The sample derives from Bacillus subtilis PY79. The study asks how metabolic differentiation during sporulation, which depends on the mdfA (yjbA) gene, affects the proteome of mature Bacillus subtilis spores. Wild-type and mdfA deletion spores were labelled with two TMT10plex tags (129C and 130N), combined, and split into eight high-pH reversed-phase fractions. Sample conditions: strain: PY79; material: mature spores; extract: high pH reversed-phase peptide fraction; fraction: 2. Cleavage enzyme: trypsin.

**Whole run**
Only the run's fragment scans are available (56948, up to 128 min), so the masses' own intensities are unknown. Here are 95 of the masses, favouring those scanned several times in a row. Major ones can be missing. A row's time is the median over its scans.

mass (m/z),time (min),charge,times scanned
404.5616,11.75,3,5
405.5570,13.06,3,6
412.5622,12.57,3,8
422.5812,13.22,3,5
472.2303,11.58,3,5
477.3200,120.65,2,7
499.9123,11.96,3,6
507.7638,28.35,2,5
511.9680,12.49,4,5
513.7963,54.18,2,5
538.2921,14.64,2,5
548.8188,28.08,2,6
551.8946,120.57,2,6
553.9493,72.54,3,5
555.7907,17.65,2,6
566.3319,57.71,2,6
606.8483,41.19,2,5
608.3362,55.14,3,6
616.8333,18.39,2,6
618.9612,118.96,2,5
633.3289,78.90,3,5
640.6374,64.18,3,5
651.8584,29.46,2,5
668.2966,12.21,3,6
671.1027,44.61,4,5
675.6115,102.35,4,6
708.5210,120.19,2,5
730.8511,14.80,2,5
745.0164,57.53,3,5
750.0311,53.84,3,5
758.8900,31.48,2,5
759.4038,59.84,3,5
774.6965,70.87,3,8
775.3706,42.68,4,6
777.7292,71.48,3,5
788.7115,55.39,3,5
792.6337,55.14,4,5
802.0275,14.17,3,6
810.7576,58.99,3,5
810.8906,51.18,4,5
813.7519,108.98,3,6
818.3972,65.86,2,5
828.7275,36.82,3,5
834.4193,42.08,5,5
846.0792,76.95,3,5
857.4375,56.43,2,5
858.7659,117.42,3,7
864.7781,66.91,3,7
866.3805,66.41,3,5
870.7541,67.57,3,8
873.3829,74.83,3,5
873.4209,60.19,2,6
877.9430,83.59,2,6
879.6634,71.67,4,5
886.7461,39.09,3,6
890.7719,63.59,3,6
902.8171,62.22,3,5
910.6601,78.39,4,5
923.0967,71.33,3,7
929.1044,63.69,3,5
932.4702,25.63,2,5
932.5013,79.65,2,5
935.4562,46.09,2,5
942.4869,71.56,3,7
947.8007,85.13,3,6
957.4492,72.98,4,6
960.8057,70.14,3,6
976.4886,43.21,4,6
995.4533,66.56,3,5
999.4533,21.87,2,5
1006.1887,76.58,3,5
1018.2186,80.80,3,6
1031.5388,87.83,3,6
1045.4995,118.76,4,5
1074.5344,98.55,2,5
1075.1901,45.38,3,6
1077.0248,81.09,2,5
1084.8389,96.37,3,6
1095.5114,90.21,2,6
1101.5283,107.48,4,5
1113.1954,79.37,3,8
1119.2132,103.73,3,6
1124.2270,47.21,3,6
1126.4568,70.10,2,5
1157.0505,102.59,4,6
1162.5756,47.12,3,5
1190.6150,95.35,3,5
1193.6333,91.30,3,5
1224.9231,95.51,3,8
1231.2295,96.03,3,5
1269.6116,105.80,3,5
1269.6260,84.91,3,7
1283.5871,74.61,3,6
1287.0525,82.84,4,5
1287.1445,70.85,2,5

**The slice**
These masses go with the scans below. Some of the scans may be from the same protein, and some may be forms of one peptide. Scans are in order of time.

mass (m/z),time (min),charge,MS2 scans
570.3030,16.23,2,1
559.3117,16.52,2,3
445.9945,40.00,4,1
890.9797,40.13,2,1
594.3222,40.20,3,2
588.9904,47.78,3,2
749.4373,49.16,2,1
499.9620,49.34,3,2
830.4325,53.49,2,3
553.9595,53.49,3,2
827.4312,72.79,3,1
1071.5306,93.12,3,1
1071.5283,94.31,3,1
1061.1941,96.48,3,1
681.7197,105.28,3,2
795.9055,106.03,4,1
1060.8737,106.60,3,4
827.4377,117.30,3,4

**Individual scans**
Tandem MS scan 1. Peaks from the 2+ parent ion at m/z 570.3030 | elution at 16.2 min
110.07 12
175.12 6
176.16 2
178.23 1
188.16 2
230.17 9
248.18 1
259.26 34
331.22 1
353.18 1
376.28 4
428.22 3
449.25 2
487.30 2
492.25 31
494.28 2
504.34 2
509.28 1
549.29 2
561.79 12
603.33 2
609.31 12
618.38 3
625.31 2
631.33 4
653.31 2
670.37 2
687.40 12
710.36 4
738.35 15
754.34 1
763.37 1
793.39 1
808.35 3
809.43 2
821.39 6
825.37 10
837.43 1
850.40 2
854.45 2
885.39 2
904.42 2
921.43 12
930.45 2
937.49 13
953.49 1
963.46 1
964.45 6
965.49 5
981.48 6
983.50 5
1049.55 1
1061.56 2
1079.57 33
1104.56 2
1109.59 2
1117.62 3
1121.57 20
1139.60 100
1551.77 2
Explained peaks: [(175.12, "y1 +R"), (487.30, "y4 +LAQ"), (653.31, "b5"), (837.43, "b7 +LA"), (965.49, "b8 +Q"), (625.31, "a5"), (809.43, "a7"), (937.49, "a8"), (561.79, "prec-17^2+"), (1139.60, "prec"), (230.17, "cleaved tag")]
Peptide: [TMT6plex]-SGGAELAQR with a sodium ion in place of a proton (+21.982 Da); the site is not settled
Posterior probability: 0.30
Alternative assignments: something else [0.70]
From: Vegetative protein 296 (sufC, P80866), if the peptide is right

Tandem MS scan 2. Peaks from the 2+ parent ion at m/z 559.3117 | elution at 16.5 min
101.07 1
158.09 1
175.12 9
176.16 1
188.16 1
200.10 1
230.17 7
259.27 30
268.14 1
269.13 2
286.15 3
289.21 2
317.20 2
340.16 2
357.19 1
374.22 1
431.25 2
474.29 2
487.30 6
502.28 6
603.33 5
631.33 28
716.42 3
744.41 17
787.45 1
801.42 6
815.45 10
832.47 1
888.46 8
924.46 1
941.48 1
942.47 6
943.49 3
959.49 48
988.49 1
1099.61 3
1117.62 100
Explained peaks: [(175.12, "y1 +R"), (487.30, "y4 +LAQ"), (801.42, "y8"), (317.20, "b1 +[TMT6plex]-S"), (431.25, "b3 +GG"), (502.28, "b4 +A"), (631.33, "b5 +E"), (744.41, "b6 +L"), (815.45, "b7 +A"), (158.09, "y1-17"), (286.15, "y2-17"), (357.19, "y3-17"), (289.21, "a1"), (474.29, "a4"), (603.33, "a5"), (716.42, "a6"), (787.45, "a7"), (1117.62, "prec"), (101.07, "Imm-Q"), (230.17, "cleaved tag")]
Peptide: [TMT6plex]-SGGAELAQR
Posterior probability: 0.99
From: Vegetative protein 296 (sufC, P80866)

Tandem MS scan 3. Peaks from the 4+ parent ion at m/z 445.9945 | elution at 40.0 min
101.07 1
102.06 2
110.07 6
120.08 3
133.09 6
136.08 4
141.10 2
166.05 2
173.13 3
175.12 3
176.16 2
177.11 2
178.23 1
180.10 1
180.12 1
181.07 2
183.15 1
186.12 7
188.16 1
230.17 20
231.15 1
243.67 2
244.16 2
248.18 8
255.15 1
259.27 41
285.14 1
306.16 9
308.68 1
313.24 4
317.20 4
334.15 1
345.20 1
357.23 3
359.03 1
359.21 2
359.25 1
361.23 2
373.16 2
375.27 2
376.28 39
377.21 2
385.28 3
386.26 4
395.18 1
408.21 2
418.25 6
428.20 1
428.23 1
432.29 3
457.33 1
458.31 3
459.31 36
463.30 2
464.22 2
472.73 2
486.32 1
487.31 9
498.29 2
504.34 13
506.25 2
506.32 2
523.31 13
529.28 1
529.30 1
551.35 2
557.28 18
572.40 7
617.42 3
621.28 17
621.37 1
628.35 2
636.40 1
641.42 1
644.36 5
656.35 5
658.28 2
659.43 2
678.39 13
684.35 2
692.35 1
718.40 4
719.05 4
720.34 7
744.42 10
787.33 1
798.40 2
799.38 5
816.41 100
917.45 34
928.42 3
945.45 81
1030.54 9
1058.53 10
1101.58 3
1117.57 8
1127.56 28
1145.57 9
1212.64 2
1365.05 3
Explained peaks: [(376.28, "y1 +K[TMT6plex]"), (523.31, "y2 +M[Oxidation]"), (636.40, "y3 +L"), (644.36, "b3 +[TMT6plex]-REE"), (816.41, "b5 +GD"), (945.45, "b6 +E"), (1058.53, "b7 +I"), (1145.57, "b8 +S"), (359.25, "y1-17"), (459.31, "y2-64"), (572.40, "y3-64"), (659.43, "y4-64"), (498.29, "b2-17"), (684.35, "b4-17"), (798.40, "b5-18"), (799.38, "b5-17"), (928.42, "b6-17"), (464.22, "b6-18^2+"), (1127.56, "b8-18"), (917.45, "a6"), (1030.54, "a7"), (1117.57, "a8"), (102.06, "Imm-E"), (230.17, "cleaved tag")]
Peptide: [TMT6plex]-REEGDEISLM[Oxidation]K[TMT6plex]
Posterior probability: 0.99
From: Vegetative protein 296 (sufC, P80866)

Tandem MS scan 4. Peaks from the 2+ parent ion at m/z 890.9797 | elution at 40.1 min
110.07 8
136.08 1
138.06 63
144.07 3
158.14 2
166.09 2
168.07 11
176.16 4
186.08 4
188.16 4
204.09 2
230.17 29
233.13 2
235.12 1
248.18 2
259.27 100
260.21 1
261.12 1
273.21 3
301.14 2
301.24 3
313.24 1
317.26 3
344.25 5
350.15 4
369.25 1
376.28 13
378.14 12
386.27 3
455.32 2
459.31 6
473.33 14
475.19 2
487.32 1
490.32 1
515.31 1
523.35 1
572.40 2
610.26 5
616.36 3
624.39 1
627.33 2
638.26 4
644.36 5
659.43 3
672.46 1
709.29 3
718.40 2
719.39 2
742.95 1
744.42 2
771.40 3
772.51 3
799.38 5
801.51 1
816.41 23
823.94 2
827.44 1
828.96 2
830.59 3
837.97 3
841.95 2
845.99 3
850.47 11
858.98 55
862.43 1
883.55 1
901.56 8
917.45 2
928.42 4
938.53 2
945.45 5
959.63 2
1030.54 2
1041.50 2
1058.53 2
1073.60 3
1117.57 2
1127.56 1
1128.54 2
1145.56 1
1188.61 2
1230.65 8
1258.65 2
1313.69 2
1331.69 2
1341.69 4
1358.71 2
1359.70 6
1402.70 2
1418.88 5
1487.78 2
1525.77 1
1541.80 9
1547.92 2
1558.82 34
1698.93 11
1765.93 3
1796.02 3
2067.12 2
Same neutral mass as scan 3, in a different charge state and at about the same time. Recurring here: scan 3's b3, b5, b6, b7, b8 and y1.
Explained peaks: [(376.28, "y1 +K[TMT6plex]"), (386.27, "b1 +[TMT6plex]-R"), (515.31, "b2 +E"), (644.36, "b3 +E"), (816.41, "b5 +GD"), (945.45, "b6 +E"), (1058.53, "b7 +I"), (1145.56, "b8 +S"), (1258.65, "b9 +L"), (459.31, "y2-64"), (572.40, "y3-64"), (659.43, "y4-64"), (772.51, "y5-64"), (901.56, "y6-64"), (1073.60, "y8-64"), (1331.69, "y10-64"), (627.33, "b3-17"), (799.38, "b5-17"), (928.42, "b6-17"), (1041.50, "b7-17"), (1127.56, "b8-18"), (1128.54, "b8-17"), (1341.69, "b10-64"), (487.32, "a2"), (616.36, "a3"), (917.45, "a6"), (1030.54, "a7"), (1117.57, "a8"), (1230.65, "a9"), (858.98, "prec-64^2+"), (230.17, "cleaved tag")]
Peptide: [TMT6plex]-REEGDEISLM[Oxidation]K[TMT6plex]
Posterior probability: 0.90
From: Vegetative protein 296 (sufC, P80866)

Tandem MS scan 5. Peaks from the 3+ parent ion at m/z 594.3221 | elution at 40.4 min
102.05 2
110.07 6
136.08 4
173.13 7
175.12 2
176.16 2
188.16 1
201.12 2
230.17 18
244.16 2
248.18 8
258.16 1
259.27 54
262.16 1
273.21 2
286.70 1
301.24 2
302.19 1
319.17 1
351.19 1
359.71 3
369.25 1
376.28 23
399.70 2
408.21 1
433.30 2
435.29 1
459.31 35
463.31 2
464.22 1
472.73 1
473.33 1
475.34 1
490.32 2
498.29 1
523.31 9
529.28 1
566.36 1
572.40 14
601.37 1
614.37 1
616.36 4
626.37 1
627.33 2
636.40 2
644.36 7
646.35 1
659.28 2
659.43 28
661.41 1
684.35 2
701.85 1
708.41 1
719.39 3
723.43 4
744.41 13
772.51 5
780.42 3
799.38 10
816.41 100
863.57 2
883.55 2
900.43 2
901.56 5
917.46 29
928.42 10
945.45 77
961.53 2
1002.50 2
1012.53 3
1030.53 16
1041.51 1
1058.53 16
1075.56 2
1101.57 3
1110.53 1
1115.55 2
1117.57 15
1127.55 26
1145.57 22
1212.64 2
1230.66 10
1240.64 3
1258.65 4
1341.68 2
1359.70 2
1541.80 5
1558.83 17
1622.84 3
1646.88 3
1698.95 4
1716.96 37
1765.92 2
Same neutral mass as scan 4, in a different charge state and at about the same time. Shared peaks include that scan's b3, b5, b6, b7, b8, b9 and y1.
Explained peaks: [(376.28, "y1 +K[TMT6plex]"), (523.31, "y2 +M[Oxidation]"), (262.16, "y2^2+"), (636.40, "y3 +L"), (723.43, "y4 +S"), (258.16, "b2^2+ +[TMT6plex]-RE"), (644.36, "b3 +E"), (351.19, "b4^2+ +G"), (816.41, "b5 +D"), (945.45, "b6 +E"), (1058.53, "b7 +I"), (1145.57, "b8 +S"), (1258.65, "b9 +L"), (459.31, "y2-64"), (572.40, "y3-64"), (659.43, "y4-64"), (772.51, "y5-64"), (901.56, "y6-64"), (498.29, "b2-17"), (627.33, "b3-17"), (684.35, "b4-17"), (799.38, "b5-17"), (399.70, "b5-18^2+"), (928.42, "b6-17"), (464.22, "b6-18^2+"), (1041.51, "b7-17"), (1127.55, "b8-18"), (1240.64, "b9-18"), (1341.68, "b10-64"), (616.36, "a3"), (917.46, "a6"), (1030.53, "a7"), (1117.57, "a8"), (1230.66, "a9"), (173.13, "internal IS-28"), (201.12, "internal IS"), (102.05, "Imm-E"), (230.17, "cleaved tag")]
Peptide: [TMT6plex]-REEGDEISLM[Oxidation]K[TMT6plex]
Posterior probability: 0.99
From: Vegetative protein 296 (sufC, P80866)

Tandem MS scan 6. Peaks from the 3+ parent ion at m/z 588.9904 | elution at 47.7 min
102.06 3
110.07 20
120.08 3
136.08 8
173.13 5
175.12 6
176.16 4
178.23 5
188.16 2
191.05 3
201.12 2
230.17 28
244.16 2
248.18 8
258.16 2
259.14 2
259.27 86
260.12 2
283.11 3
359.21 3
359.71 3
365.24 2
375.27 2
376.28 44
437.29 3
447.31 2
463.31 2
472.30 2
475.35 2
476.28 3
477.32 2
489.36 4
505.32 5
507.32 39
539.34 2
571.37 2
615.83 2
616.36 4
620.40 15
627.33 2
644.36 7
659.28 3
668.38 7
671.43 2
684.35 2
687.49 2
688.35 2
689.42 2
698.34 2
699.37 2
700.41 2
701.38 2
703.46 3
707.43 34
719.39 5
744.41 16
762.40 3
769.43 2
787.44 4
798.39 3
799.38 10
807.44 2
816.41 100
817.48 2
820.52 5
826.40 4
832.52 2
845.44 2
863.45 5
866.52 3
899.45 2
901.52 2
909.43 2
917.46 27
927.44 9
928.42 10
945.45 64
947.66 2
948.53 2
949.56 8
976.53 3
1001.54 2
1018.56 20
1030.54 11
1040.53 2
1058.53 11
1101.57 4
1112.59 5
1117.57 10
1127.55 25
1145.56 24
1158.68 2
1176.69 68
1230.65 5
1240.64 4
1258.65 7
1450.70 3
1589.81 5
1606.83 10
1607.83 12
Compared with scan 5, this peptide measures about 16.00 Da lighter. The peaks in common include that scan's b2^2+, b3, b5, b6, b7, b8, b9 and y1. Shifted by that mass: scan 5's y2 to 507.32, y3 to 620.40, y4 to 707.43.
Explained peaks: [(376.28, "y1 +K[TMT6plex]"), (507.32, "y2 +M"), (620.40, "y3 +L"), (707.43, "y4 +S"), (820.52, "y5 +I"), (949.56, "y6 +E"), (258.16, "b2^2+ +[TMT6plex]-RE"), (644.36, "b3 +E"), (701.38, "b4 +G"), (816.41, "b5 +D"), (945.45, "b6 +E"), (1058.53, "b7 +I"), (1145.56, "b8 +S"), (1258.65, "b9 +L"), (689.42, "y4-18"), (627.33, "b3-17"), (684.35, "b4-17"), (798.39, "b5-18"), (799.38, "b5-17"), (927.44, "b6-18"), (928.42, "b6-17"), (1040.53, "b7-18"), (1127.55, "b8-18"), (1240.64, "b9-18"), (616.36, "a3"), (917.46, "a6"), (1030.54, "a7"), (1117.57, "a8"), (1230.65, "a9"), (173.13, "internal IS-28"), (201.12, "internal IS"), (102.06, "Imm-E"), (230.17, "cleaved tag")]
Peptide: [TMT6plex]-REEGDEISLMK[TMT6plex]
Posterior probability: 0.99
From: Vegetative protein 296 (sufC, P80866)

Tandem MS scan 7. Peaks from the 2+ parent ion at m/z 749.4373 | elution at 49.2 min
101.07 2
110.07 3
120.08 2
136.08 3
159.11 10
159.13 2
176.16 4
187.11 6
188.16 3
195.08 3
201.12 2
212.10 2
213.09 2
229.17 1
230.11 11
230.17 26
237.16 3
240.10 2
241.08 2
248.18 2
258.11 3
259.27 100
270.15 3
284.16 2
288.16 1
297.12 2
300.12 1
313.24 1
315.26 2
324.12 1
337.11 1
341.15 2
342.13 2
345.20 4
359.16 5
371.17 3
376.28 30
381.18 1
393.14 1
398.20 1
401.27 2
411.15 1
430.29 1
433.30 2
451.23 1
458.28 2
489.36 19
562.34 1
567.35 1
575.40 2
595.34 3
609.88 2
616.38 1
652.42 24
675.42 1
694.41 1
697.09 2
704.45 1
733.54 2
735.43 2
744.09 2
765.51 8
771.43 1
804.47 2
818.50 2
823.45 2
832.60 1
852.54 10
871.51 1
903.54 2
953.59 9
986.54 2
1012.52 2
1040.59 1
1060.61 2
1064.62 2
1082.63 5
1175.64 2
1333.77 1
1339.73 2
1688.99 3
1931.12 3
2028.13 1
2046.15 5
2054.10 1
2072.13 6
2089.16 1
Explained peaks: [(376.28, "y1 +K[TMT6plex]"), (433.30, "y2 +G"), (562.34, "y3 +E"), (675.42, "y4 +I"), (804.47, "y5 +E"), (903.54, "y6 +V"), (1040.59, "y7 +H"), (345.20, "b1 +[TMT6plex]-D"), (458.28, "b2 +L"), (595.34, "b3 +H"), (694.41, "b4 +V"), (823.45, "b5 +E"), (430.29, "a2"), (567.35, "a3"), (110.07, "Imm-H"), (230.17, "cleaved tag")]
Peptide: [TMT6plex]-DLHVEIEGK[TMT6plex]
Posterior probability: 0.90
From: Vegetative protein 296 (sufC, P80866)

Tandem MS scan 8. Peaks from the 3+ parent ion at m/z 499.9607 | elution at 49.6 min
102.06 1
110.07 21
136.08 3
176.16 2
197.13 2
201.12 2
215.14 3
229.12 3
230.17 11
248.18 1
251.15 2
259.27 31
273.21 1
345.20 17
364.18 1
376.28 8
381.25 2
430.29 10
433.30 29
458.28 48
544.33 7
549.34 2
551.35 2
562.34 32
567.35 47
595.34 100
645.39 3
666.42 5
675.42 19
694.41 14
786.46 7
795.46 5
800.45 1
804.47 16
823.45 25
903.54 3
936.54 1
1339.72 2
Same neutral mass as scan 7, at another charge and at about the same time. Shared peaks include scan 7's b4, b5, y1, y2, y3, y4, y5 and y6.
Explained peaks: [(376.28, "y1 +K[TMT6plex]"), (433.30, "y2 +G"), (562.34, "y3 +E"), (675.42, "y4 +I"), (804.47, "y5 +E"), (903.54, "y6 +V"), (345.20, "b1 +[TMT6plex]-D"), (458.28, "b2 +L"), (595.34, "b3 +H"), (694.41, "b4 +V"), (823.45, "b5 +E"), (936.54, "b6 +I"), (544.33, "y3-18"), (786.46, "y5-18"), (430.29, "a2"), (567.35, "a3"), (666.42, "a4"), (795.46, "a5"), (201.12, "internal VE-28"), (229.12, "internal VE"), (251.15, "internal LH"), (102.06, "Imm-E"), (110.07, "Imm-H"), (230.17, "cleaved tag")]
Peptide: [TMT6plex]-DLHVEIEGK[TMT6plex]
Posterior probability: 0.99
From: Vegetative protein 296 (sufC, P80866)

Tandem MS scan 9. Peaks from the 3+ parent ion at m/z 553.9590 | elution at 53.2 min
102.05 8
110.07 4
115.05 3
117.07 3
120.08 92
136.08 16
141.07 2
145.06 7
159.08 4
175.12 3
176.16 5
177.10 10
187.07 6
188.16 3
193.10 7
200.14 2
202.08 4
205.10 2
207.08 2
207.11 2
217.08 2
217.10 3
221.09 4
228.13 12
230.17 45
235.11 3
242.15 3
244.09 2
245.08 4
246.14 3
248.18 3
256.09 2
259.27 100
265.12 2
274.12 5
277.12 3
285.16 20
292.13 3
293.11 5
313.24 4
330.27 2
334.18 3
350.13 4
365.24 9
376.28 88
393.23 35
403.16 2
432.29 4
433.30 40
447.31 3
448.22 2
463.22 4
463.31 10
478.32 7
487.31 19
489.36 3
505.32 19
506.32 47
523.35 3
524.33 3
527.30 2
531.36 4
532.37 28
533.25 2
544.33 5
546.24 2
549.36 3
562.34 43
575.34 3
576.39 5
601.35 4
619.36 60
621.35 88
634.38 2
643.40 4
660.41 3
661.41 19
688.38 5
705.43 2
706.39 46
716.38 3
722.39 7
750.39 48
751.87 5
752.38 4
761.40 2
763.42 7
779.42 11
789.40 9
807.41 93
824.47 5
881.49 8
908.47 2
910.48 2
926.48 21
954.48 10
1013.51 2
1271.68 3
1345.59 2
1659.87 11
Explained peaks: [(376.28, "y1 +K[TMT6plex]"), (505.32, "y2 +E"), (562.34, "y3 +G"), (619.36, "y4 +G"), (706.39, "y5 +S"), (910.48, "y7 +GF"), (393.23, "b1 +[TMT6plex]-Y"), (506.32, "b2 +L"), (621.35, "b3 +N[Deamidated]"), (750.39, "b4 +E"), (807.41, "b5 +G"), (954.48, "b6 +F"), (487.31, "y2-18"), (544.33, "y3-18"), (601.35, "y4-18"), (688.38, "y5-18"), (789.40, "b5-18"), (365.24, "a1"), (478.32, "a2"), (722.39, "a4"), (779.42, "a5"), (926.48, "a6"), (1659.87, "prec"), (115.05, "internal GG"), (117.07, "internal SG-28"), (145.06, "internal SG"), (159.08, "internal EG-28"), (177.10, "internal GF-28"), (187.07, "internal EG"), (202.08, "internal SGG"), (205.10, "internal GF"), (207.11, "internal FS-28"), (217.08, "internal N[Deamidated]E-28"), (217.10, "internal FS-18"), (235.11, "internal FS"), (244.09, "internal GGE"), (245.08, "internal N[Deamidated]E"), (274.12, "internal GFS-18"), (292.13, "internal GFS"), (102.05, "Imm-E"), (120.08, "Imm-F"), (136.08, "Imm-Y"), (230.17, "cleaved tag")]
Peptide: [TMT6plex]-YLN[Deamidated]EGFSGGEK[TMT6plex]
Posterior probability: 0.99
From: Vegetative protein 296 (sufC, P80866)

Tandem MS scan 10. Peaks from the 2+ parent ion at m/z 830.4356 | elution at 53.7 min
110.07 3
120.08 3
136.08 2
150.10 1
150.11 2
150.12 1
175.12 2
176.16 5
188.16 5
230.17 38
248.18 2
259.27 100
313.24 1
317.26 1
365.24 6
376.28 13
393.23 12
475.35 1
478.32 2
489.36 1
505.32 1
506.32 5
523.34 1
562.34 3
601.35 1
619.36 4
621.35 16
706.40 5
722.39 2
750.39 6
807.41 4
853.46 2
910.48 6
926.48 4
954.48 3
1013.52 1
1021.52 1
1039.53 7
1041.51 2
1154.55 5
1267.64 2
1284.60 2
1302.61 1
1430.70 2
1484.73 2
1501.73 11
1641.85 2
The same neutral mass as scan 9, in a different charge state and at about the same time. Recurring here: scan 9's b5, b6, y1, y2, y3, y4, y5 and y7.
Explained peaks: [(376.28, "y1 +K[TMT6plex]"), (505.32, "y2 +E"), (562.34, "y3 +G"), (619.36, "y4 +G"), (706.40, "y5 +S"), (853.46, "y6 +F"), (910.48, "y7 +G"), (1039.53, "y8 +E"), (1154.55, "y9 +N[Deamidated]"), (1267.64, "y10 +L"), (393.23, "b1 +[TMT6plex]-Y"), (506.32, "b2 +L"), (621.35, "b3 +N[Deamidated]"), (750.39, "b4 +E"), (807.41, "b5 +G"), (954.48, "b6 +F"), (1041.51, "b7 +S"), (1284.60, "b10 +GGE"), (1021.52, "y8-18"), (365.24, "a1"), (478.32, "a2"), (722.39, "a4"), (926.48, "a6"), (1013.52, "a7"), (120.08, "Imm-F"), (136.08, "Imm-Y"), (230.17, "cleaved tag")]
Peptide: [TMT6plex]-YLN[Deamidated]EGFSGGEK[TMT6plex]
Posterior probability: 0.99
From: Vegetative protein 296 (sufC, P80866)

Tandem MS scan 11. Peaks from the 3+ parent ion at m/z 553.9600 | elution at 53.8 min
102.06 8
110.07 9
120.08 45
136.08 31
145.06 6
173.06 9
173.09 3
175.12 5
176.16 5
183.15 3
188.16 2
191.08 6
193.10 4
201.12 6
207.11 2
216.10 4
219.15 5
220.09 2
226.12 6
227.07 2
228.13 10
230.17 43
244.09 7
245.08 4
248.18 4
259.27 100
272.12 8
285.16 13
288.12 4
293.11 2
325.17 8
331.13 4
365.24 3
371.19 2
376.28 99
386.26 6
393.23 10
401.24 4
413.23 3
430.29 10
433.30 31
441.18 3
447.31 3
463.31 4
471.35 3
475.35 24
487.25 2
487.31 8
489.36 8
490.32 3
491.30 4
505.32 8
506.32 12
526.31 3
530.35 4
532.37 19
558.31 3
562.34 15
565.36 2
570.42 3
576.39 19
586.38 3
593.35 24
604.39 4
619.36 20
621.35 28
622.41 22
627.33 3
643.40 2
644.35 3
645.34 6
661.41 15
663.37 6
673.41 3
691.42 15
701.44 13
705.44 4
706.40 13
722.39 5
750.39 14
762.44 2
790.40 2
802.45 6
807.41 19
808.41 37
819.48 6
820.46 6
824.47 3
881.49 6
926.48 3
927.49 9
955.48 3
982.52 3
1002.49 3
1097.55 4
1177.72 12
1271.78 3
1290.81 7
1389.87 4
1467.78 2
The same neutral mass as scan 10, in a different charge state and at about the same time. The peaks in common include scan 10's b3, b4, b5, y1, y2, y3, y4 and y5.
Explained peaks: [(376.28, "y1 +K[TMT6plex]"), (505.32, "y2 +E"), (562.34, "y3 +G"), (619.36, "y4 +G"), (706.40, "y5 +S"), (393.23, "b1 +[TMT6plex]-Y"), (506.32, "b2 +L"), (621.35, "b3 +N[Deamidated]"), (750.39, "b4 +E"), (807.41, "b5 +G"), (487.31, "y2-18"), (365.24, "a1"), (593.35, "a3"), (722.39, "a4"), (244.09, "internal GGE"), (331.13, "internal SGGE"), (102.06, "Imm-E"), (120.08, "Imm-F"), (136.08, "Imm-Y"), (230.17, "cleaved tag")]
Peptide: [TMT6plex]-YLN[Deamidated]EGFSGGEK[TMT6plex]
Posterior probability: 0.99
From: Vegetative protein 296 (sufC, P80866)

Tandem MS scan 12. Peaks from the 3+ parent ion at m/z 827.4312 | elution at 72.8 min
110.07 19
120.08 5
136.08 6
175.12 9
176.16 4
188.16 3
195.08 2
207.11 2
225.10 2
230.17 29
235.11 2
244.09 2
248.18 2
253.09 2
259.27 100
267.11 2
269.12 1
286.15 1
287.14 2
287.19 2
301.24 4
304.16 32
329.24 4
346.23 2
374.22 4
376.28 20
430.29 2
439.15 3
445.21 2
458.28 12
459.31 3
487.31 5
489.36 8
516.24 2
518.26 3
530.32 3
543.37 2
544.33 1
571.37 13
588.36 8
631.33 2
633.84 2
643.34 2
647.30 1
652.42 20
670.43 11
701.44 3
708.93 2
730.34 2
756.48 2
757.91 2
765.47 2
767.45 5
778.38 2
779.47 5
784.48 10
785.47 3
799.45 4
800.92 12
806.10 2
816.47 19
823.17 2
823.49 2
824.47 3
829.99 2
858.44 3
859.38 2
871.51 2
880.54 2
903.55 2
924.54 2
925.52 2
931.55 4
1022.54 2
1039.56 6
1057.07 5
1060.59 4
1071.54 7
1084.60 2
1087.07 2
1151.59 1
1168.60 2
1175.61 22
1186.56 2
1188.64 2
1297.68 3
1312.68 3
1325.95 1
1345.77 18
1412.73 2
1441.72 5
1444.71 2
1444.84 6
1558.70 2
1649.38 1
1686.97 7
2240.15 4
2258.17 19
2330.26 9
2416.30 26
Explained peaks: [(175.12, "y1 +R"), (304.16, "y2 +E"), (518.26, "y4 +VD"), (647.30, "y5 +E"), (287.19, "b1 +[TMT6plex]-G"), (374.22, "b2 +S"), (487.31, "b3 +I"), (588.36, "b4 +T"), (701.44, "b5 +L"), (816.47, "b6 +D"), (1345.77, "b9 +GK[TMT6plex]D"), (1444.84, "b10 +V"), (779.47, "b11^2+ +L"), (1686.97, "b12 +E"), (286.15, "y2-18"), (287.14, "y2-17"), (730.34, "y6-64"), (859.38, "y7-64"), (1071.54, "y9-64"), (1186.56, "y10-64"), (346.23, "a2"), (459.31, "a3"), (806.10, "prec-64^3+"), (530.32, "internal DGK[TMT6plex]"), (230.17, "cleaved tag")]
Peptide: [TMT6plex]-GSITLDGK[TMT6plex]DVLEM[Oxidation]EVDER
Posterior probability: 0.90
From: Vegetative protein 296 (sufC, P80866)
Further peaks fit a co-eluting peptide: [TMT6plex]-VEIVNFEDHENTGNYLK[TMT6plex] (3+), giving y1 376.28, b2 458.28, y2 489.36, b3 571.37, y3 652.42, b4 670.43, b5 784.48, y5 823.49, y6 924.54, b6 931.55, b7 1060.59, b8 1175.61, b9 1312.68, b10 1441.72

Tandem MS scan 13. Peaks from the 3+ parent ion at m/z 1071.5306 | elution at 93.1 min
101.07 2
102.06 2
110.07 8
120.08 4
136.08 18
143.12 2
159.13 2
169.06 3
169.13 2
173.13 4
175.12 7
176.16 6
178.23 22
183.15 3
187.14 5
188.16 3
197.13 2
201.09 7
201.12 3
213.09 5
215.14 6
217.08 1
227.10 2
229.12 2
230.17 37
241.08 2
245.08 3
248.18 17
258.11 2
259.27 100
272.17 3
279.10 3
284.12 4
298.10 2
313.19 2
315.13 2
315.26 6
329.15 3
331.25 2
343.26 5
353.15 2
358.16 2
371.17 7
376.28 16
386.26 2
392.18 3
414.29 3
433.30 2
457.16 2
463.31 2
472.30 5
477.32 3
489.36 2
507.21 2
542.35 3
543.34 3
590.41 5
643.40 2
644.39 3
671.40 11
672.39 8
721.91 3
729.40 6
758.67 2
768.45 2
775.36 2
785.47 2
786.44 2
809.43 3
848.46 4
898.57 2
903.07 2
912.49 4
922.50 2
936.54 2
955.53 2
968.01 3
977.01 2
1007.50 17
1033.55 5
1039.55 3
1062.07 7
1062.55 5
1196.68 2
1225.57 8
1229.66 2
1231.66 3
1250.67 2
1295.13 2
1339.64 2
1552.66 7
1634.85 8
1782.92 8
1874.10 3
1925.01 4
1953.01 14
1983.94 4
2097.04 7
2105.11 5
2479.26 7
Explained peaks: [(343.26, "b1 +[TMT6plex]-L"), (472.30, "b2 +E"), (543.34, "b3 +A"), (672.39, "b4 +E"), (729.40, "b5 +G"), (1007.50, "b7 +YD"), (1225.57, "b8 +W[Dioxidation]"), (848.46, "b10^2+ +IK[TMT6plex]"), (912.49, "b11^2+ +Q"), (1953.01, "b12 +E"), (977.01, "b12^2+"), (1033.55, "b13^2+ +L"), (1062.07, "b14^2+ +G"), (201.09, "y2-18"), (329.15, "y3-18"), (968.01, "b12-18^2+"), (2105.11, "b14-18"), (315.26, "a1"), (644.39, "a4"), (1925.01, "a12"), (258.11, "internal AEG"), (315.13, "internal GQE"), (358.16, "internal IED"), (101.07, "Imm-Q"), (102.06, "Imm-E"), (136.08, "Imm-Y"), (230.17, "cleaved tag")]
Peptide: [TMT6plex]-LEAEGYDW[Dioxidation]IK[TMT6plex]QELGIEDETVGQEA
Posterior probability: 0.90
From: Vegetative protein 296 (sufC, P80866)

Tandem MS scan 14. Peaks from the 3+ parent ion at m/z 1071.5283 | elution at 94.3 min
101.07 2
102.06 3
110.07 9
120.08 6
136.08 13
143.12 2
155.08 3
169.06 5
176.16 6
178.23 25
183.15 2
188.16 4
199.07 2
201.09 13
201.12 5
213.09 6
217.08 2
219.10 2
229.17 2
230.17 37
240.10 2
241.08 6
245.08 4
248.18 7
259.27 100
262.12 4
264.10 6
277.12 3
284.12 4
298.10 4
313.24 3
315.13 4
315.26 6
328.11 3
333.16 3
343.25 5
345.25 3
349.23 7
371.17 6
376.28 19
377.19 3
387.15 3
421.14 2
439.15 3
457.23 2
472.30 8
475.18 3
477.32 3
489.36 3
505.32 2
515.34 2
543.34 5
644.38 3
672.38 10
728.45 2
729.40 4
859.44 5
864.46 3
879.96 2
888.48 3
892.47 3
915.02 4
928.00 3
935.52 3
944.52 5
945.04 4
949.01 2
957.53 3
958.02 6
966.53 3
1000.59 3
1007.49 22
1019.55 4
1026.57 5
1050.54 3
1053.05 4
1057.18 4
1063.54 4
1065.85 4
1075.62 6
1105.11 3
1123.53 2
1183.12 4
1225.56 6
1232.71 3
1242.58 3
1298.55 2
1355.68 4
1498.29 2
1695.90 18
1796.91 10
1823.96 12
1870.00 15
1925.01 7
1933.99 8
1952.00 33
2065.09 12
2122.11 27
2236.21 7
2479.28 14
Same precursor as scan 13. Shared peaks include that scan's b1, b2, b3, b4, b5, b7 and b8.
Explained peaks: [(219.10, "y2 +EA"), (343.25, "b1 +[TMT6plex]-L"), (472.30, "b2 +E"), (543.34, "b3 +A"), (672.38, "b4 +E"), (729.40, "b5 +G"), (892.47, "b6 +Y"), (1007.49, "b7 +D"), (1225.56, "b8 +W[Dioxidation]"), (1695.90, "b10 +IK[TMT6plex]"), (1823.96, "b11 +Q"), (2236.21, "b15"), (1183.12, "b16^2+ +E"), (1355.68, "b19^2+ +DET"), (201.09, "y2-18"), (387.15, "y4-17"), (1053.05, "b14-18^2+"), (315.26, "a1"), (515.34, "a3"), (644.38, "a4"), (864.46, "a6"), (1065.85, "prec-17^3+"), (315.13, "internal GQE"), (728.45, "internal IK[TMT6plex]QE"), (101.07, "Imm-Q"), (102.06, "Imm-E"), (136.08, "Imm-Y"), (230.17, "cleaved tag")]
Peptide: [TMT6plex]-LEAEGYDW[Dioxidation]IK[TMT6plex]QELGIEDETVGQEA
Posterior probability: 0.90
From: Vegetative protein 296 (sufC, P80866)

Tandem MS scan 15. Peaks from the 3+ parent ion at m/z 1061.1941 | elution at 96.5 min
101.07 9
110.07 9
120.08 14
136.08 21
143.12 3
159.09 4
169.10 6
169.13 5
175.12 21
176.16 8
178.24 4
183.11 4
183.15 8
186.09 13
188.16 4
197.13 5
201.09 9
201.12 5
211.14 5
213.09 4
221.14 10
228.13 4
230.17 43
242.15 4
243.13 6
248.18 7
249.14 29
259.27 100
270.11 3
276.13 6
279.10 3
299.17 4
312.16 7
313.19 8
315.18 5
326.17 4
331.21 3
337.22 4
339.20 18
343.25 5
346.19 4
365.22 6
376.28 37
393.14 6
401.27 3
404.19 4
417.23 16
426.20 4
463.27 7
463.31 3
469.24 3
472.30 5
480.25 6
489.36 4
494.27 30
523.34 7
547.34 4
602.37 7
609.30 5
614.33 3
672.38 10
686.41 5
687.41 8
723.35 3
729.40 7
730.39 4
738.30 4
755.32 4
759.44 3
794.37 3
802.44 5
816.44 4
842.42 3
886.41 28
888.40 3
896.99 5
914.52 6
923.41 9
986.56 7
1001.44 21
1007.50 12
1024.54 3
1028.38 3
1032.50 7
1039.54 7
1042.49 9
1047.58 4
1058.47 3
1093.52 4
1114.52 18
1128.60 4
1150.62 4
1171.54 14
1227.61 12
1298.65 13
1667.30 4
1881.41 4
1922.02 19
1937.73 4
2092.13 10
Against scan 14, the neutral mass is about 31.00 Da lighter. Shared peaks include that scan's b1, b2, b4, b5 and b7.
Explained peaks: [(343.25, "b1 +[TMT6plex]-L"), (472.30, "b2 +E"), (672.38, "b4 +AE"), (729.40, "b5 +G"), (1007.50, "b7 +YD"), (896.99, "b11^2+"), (1922.02, "b12 +E"), (2092.13, "b14 +LG"), (201.09, "y2-18"), (101.07, "Imm-Q"), (136.08, "Imm-Y"), (159.09, "Imm-W"), (230.17, "cleaved tag")]
Peptide: [TMT6plex]-LEAEGYDWIK[TMT6plex]Q[Deamidated]ELGIEDETVGQEA
Posterior probability: 0.60
Alternative assignments: something else [0.40]
From: Vegetative protein 296 (sufC, P80866), if the peptide is right

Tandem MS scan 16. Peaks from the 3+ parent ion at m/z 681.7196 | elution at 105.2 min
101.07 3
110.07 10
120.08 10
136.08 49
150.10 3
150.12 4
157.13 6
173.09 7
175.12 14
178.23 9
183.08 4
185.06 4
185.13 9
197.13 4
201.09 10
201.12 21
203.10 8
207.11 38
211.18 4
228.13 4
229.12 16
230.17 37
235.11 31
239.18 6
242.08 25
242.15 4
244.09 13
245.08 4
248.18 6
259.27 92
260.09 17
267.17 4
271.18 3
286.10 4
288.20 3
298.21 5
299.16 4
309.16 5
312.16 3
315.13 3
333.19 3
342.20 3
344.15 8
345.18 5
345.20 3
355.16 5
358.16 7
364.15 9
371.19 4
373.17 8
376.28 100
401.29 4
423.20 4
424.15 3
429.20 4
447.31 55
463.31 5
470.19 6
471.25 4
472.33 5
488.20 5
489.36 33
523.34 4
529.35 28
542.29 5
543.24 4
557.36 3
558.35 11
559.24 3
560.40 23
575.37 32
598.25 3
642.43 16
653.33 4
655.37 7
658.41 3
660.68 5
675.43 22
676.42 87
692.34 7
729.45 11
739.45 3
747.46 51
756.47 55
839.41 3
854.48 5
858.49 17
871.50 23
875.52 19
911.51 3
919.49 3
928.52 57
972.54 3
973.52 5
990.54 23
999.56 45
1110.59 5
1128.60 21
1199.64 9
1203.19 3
Explained peaks: [(376.28, "y1 +K[TMT6plex]"), (489.36, "y2 +L"), (560.40, "y3 +A"), (675.43, "y4 +D"), (185.13, "b2 +IA"), (298.21, "b3 +I"), (655.37, "b6 +LDE"), (157.13, "a2"), (230.17, "cleaved tag")]
Peptide: IAILDEIDSGLDIDALK[TMT6plex]
Posterior probability: 0.85
Alternative assignments: something else [0.15]
From: Vegetative protein 296 (sufC, P80866)

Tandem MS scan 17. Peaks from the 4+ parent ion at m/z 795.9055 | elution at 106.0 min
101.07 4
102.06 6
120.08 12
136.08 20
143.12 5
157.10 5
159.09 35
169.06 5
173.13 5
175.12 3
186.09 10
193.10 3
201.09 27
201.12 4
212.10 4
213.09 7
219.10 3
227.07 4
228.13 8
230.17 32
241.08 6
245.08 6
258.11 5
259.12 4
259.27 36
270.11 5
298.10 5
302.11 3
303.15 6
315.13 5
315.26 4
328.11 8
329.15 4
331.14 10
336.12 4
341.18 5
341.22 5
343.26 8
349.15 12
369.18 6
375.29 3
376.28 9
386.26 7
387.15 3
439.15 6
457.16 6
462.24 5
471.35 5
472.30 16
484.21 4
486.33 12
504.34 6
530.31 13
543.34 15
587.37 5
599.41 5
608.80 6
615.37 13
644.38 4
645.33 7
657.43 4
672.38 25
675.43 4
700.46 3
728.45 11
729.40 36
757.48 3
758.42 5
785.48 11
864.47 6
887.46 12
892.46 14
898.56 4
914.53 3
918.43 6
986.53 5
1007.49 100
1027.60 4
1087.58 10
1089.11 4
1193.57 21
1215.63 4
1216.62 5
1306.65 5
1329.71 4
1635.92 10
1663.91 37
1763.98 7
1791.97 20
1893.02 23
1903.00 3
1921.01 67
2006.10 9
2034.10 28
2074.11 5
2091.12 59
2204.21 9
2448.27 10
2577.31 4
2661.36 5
Against scan 14, the neutral mass is about 31.97 Da lighter. Shared peaks include scan 14's b1, b2, b3, b4, b5, b6, b7 and y2. Moved by the same mass: scan 14's b8 to 1193.57, b10 to 1663.91, b11 to 1791.97, b15 to 2204.21.
Explained peaks: [(219.10, "y2 +EA"), (343.26, "b1 +[TMT6plex]-L"), (472.30, "b2 +E"), (543.34, "b3 +A"), (672.38, "b4 +E"), (729.40, "b5 +G"), (892.46, "b6 +Y"), (1007.49, "b7 +D"), (1193.57, "b8 +W"), (1306.65, "b9 +I"), (1663.91, "b10 +K[TMT6plex]"), (1791.97, "b11 +Q"), (1921.01, "b12 +E"), (2034.10, "b13 +L"), (2091.12, "b14 +G"), (2204.21, "b15 +I"), (2448.27, "b17 +ED"), (2577.31, "b18 +E"), (201.09, "y2-18"), (329.15, "y3-18"), (387.15, "y4-17"), (1903.00, "b12-18"), (2074.11, "b14-17"), (1215.63, "b17-18^2+"), (2661.36, "b19-17"), (315.26, "a1"), (644.38, "a4"), (864.47, "a6"), (1635.92, "a10"), (1763.98, "a11"), (1893.02, "a12"), (2006.10, "a13"), (157.10, "internal VG"), (173.13, "internal TV-28"), (186.09, "internal GQ"), (201.12, "internal TV"), (227.07, "internal ED-18"), (245.08, "internal ED"), (258.11, "internal QE"), (302.11, "internal DW"), (315.13, "internal GQE"), (336.12, "internal GYD"), (471.35, "internal IK[TMT6plex]"), (486.33, "internal K[TMT6plex]Q"), (599.41, "internal IK[TMT6plex]Q"), (615.37, "internal K[TMT6plex]QE"), (657.43, "internal WIK[TMT6plex]"), (728.45, "internal IK[TMT6plex]QE"), (101.07, "Imm-Q"), (102.06, "Imm-E"), (136.08, "Imm-Y"), (159.09, "Imm-W"), (230.17, "cleaved tag")]
Peptide: [TMT6plex]-LEAEGYDWIK[TMT6plex]QELGIEDETVGQEA
Posterior probability: 0.99
From: Vegetative protein 296 (sufC, P80866)

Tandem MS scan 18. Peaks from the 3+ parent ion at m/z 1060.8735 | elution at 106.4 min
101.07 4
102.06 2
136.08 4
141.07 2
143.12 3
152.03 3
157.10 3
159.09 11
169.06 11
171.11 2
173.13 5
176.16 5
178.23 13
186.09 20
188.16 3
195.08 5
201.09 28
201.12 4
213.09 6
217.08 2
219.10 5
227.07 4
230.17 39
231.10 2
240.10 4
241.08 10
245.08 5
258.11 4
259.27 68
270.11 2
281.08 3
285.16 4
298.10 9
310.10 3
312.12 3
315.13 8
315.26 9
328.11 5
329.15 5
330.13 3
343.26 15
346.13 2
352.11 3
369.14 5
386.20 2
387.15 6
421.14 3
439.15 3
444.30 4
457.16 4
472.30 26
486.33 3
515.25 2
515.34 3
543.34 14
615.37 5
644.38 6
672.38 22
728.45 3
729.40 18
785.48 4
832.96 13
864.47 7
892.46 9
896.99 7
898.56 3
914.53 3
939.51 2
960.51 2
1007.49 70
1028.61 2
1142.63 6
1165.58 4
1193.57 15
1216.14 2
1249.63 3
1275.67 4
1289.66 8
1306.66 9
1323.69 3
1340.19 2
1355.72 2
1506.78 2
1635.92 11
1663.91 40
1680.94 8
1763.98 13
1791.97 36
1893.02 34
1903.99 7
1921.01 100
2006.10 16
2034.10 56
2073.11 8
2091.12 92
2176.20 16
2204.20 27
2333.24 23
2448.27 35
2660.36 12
Same neutral mass as scan 17, at another charge and at about the same time. Recurring here: that scan's b10, b11, b12, b13, b14, b15, b17 and y2.
Explained peaks: [(219.10, "y2 +EA"), (343.26, "b1 +[TMT6plex]-L"), (472.30, "b2 +E"), (543.34, "b3 +A"), (672.38, "b4 +E"), (729.40, "b5 +G"), (892.46, "b6 +Y"), (1007.49, "b7 +D"), (1193.57, "b8 +W"), (1306.66, "b9 +I"), (1663.91, "b10 +K[TMT6plex]"), (1791.97, "b11 +Q"), (1921.01, "b12 +E"), (2034.10, "b13 +L"), (2091.12, "b14 +G"), (2204.20, "b15 +I"), (2333.24, "b16 +E"), (2448.27, "b17 +D"), (201.09, "y2-18"), (329.15, "y3-18"), (330.13, "y3-17"), (387.15, "y4-17"), (1903.99, "b12-17"), (2073.11, "b14-18"), (2660.36, "b19-18"), (315.26, "a1"), (444.30, "a2"), (515.34, "a3"), (644.38, "a4"), (864.47, "a6"), (1165.58, "a8"), (1635.92, "a10"), (1763.98, "a11"), (1893.02, "a12"), (2006.10, "a13"), (2176.20, "a15"), (143.12, "internal LG-28"), (157.10, "internal VG"), (171.11, "internal LG"), (173.13, "internal TV-28"), (186.09, "internal GQ"), (201.12, "internal TV"), (213.09, "internal ET-18"), (217.08, "internal ED-28"), (227.07, "internal ED-18"), (231.10, "internal ET"), (240.10, "internal QE-18"), (245.08, "internal ED"), (258.11, "internal QE"), (285.16, "internal VGQ"), (315.13, "internal GQE"), (328.11, "internal DET-18"), (346.13, "internal DET"), (386.20, "internal TVGQ"), (486.33, "internal K[TMT6plex]Q"), (615.37, "internal K[TMT6plex]QE"), (728.45, "internal IK[TMT6plex]QE"), (101.07, "Imm-Q"), (102.06, "Imm-E"), (136.08, "Imm-Y"), (159.09, "Imm-W"), (230.17, "cleaved tag")]
Peptide: [TMT6plex]-LEAEGYDWIK[TMT6plex]QELGIEDETVGQEA
Posterior probability: 0.99
From: Vegetative protein 296 (sufC, P80866)

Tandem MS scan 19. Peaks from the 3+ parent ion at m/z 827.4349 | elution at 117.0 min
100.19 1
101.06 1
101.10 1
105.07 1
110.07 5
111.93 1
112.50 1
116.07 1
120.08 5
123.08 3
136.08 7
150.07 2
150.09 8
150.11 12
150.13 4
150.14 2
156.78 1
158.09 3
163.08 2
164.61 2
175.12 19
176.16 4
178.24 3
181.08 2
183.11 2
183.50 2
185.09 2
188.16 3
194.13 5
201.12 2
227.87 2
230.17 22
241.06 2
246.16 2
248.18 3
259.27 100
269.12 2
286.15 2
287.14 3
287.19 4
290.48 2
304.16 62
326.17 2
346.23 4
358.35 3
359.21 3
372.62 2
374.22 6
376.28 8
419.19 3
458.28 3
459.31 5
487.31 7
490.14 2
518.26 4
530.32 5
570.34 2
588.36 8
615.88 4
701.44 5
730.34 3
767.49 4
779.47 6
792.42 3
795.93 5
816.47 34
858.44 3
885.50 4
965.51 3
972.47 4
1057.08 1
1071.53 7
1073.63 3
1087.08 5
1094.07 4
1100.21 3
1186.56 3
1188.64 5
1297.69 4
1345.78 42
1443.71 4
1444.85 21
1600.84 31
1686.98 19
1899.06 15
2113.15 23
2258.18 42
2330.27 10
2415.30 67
Same precursor as scan 12, but 44 min later. The peaks in common include scan 12's b6, b9, b10, b11^2+, b12, y1, y2 and y4.
Explained peaks: [(175.12, "y1 +R"), (304.16, "y2 +E"), (419.19, "y3 +D"), (518.26, "y4 +V"), (287.19, "b1 +[TMT6plex]-G"), (374.22, "b2 +S"), (487.31, "b3 +I"), (588.36, "b4 +T"), (701.44, "b5 +L"), (816.47, "b6 +D"), (615.88, "b8^2+ +GK[TMT6plex]"), (1345.78, "b9 +D"), (1444.85, "b10 +V"), (779.47, "b11^2+ +L"), (1686.98, "b12 +E"), (158.09, "y1-17"), (286.15, "y2-18"), (287.14, "y2-17"), (730.34, "y6-64"), (972.47, "y8-64"), (1071.53, "y9-64"), (1186.56, "y10-64"), (1600.84, "y12-64"), (570.34, "b4-18"), (1899.06, "b14-64"), (2113.15, "b16-64"), (346.23, "a2"), (459.31, "a3"), (530.32, "internal DGK[TMT6plex]"), (230.17, "cleaved tag")]
Peptide: [TMT6plex]-GSITLDGK[TMT6plex]DVLEM[Oxidation]EVDER
Posterior probability: 0.99
From: Vegetative protein 296 (sufC, P80866)

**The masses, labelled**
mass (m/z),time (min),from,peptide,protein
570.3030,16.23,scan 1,[TMT6plex]-SGGAELAQR with a sodium ion in place of a proton (+21.982 Da) (unlocalised) (only a guess),"sufC, if the peptide is right"
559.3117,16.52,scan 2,[TMT6plex]-SGGAELAQR,sufC
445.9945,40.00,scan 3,[TMT6plex]-REEGDEISLM[Oxidation]K[TMT6plex],sufC
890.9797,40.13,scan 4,[TMT6plex]-REEGDEISLM[Oxidation]K[TMT6plex],sufC
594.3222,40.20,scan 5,[TMT6plex]-REEGDEISLM[Oxidation]K[TMT6plex],sufC
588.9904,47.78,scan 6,[TMT6plex]-REEGDEISLMK[TMT6plex],sufC
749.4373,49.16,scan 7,[TMT6plex]-DLHVEIEGK[TMT6plex],sufC
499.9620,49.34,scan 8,[TMT6plex]-DLHVEIEGK[TMT6plex],sufC
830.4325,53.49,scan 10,[TMT6plex]-YLN[Deamidated]EGFSGGEK[TMT6plex],sufC
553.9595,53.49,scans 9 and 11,[TMT6plex]-YLN[Deamidated]EGFSGGEK[TMT6plex],sufC
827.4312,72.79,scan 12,[TMT6plex]-GSITLDGK[TMT6plex]DVLEM[Oxidation]EVDER,sufC
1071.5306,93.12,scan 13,[TMT6plex]-LEAEGYDW[Dioxidation]IK[TMT6plex]QELGIEDETVGQEA,sufC
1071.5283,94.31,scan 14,[TMT6plex]-LEAEGYDW[Dioxidation]IK[TMT6plex]QELGIEDETVGQEA,sufC
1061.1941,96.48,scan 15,[TMT6plex]-LEAEGYDWIK[TMT6plex]Q[Deamidated]ELGIEDETVGQEA (uncertain),"sufC, if the peptide is right"
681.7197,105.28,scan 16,IAILDEIDSGLDIDALK[TMT6plex],sufC
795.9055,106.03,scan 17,[TMT6plex]-LEAEGYDWIK[TMT6plex]QELGIEDETVGQEA,sufC
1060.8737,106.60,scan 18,[TMT6plex]-LEAEGYDWIK[TMT6plex]QELGIEDETVGQEA,sufC
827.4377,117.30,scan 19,[TMT6plex]-GSITLDGK[TMT6plex]DVLEM[Oxidation]EVDER,sufC

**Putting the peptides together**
- Scans 2, 3, 4, 5, 6, 7, 8, 9, 10, 11, 12, 13, 14, 16, 17, 18 and 19: 7 peptides of Vegetative protein 296 (sufC, P80866). These scans cover residues 10-18, 62-79, 111-121, 143-153, 168-184 and 229-261 of its 261 residues. Scans 1 and 15 may belong here too.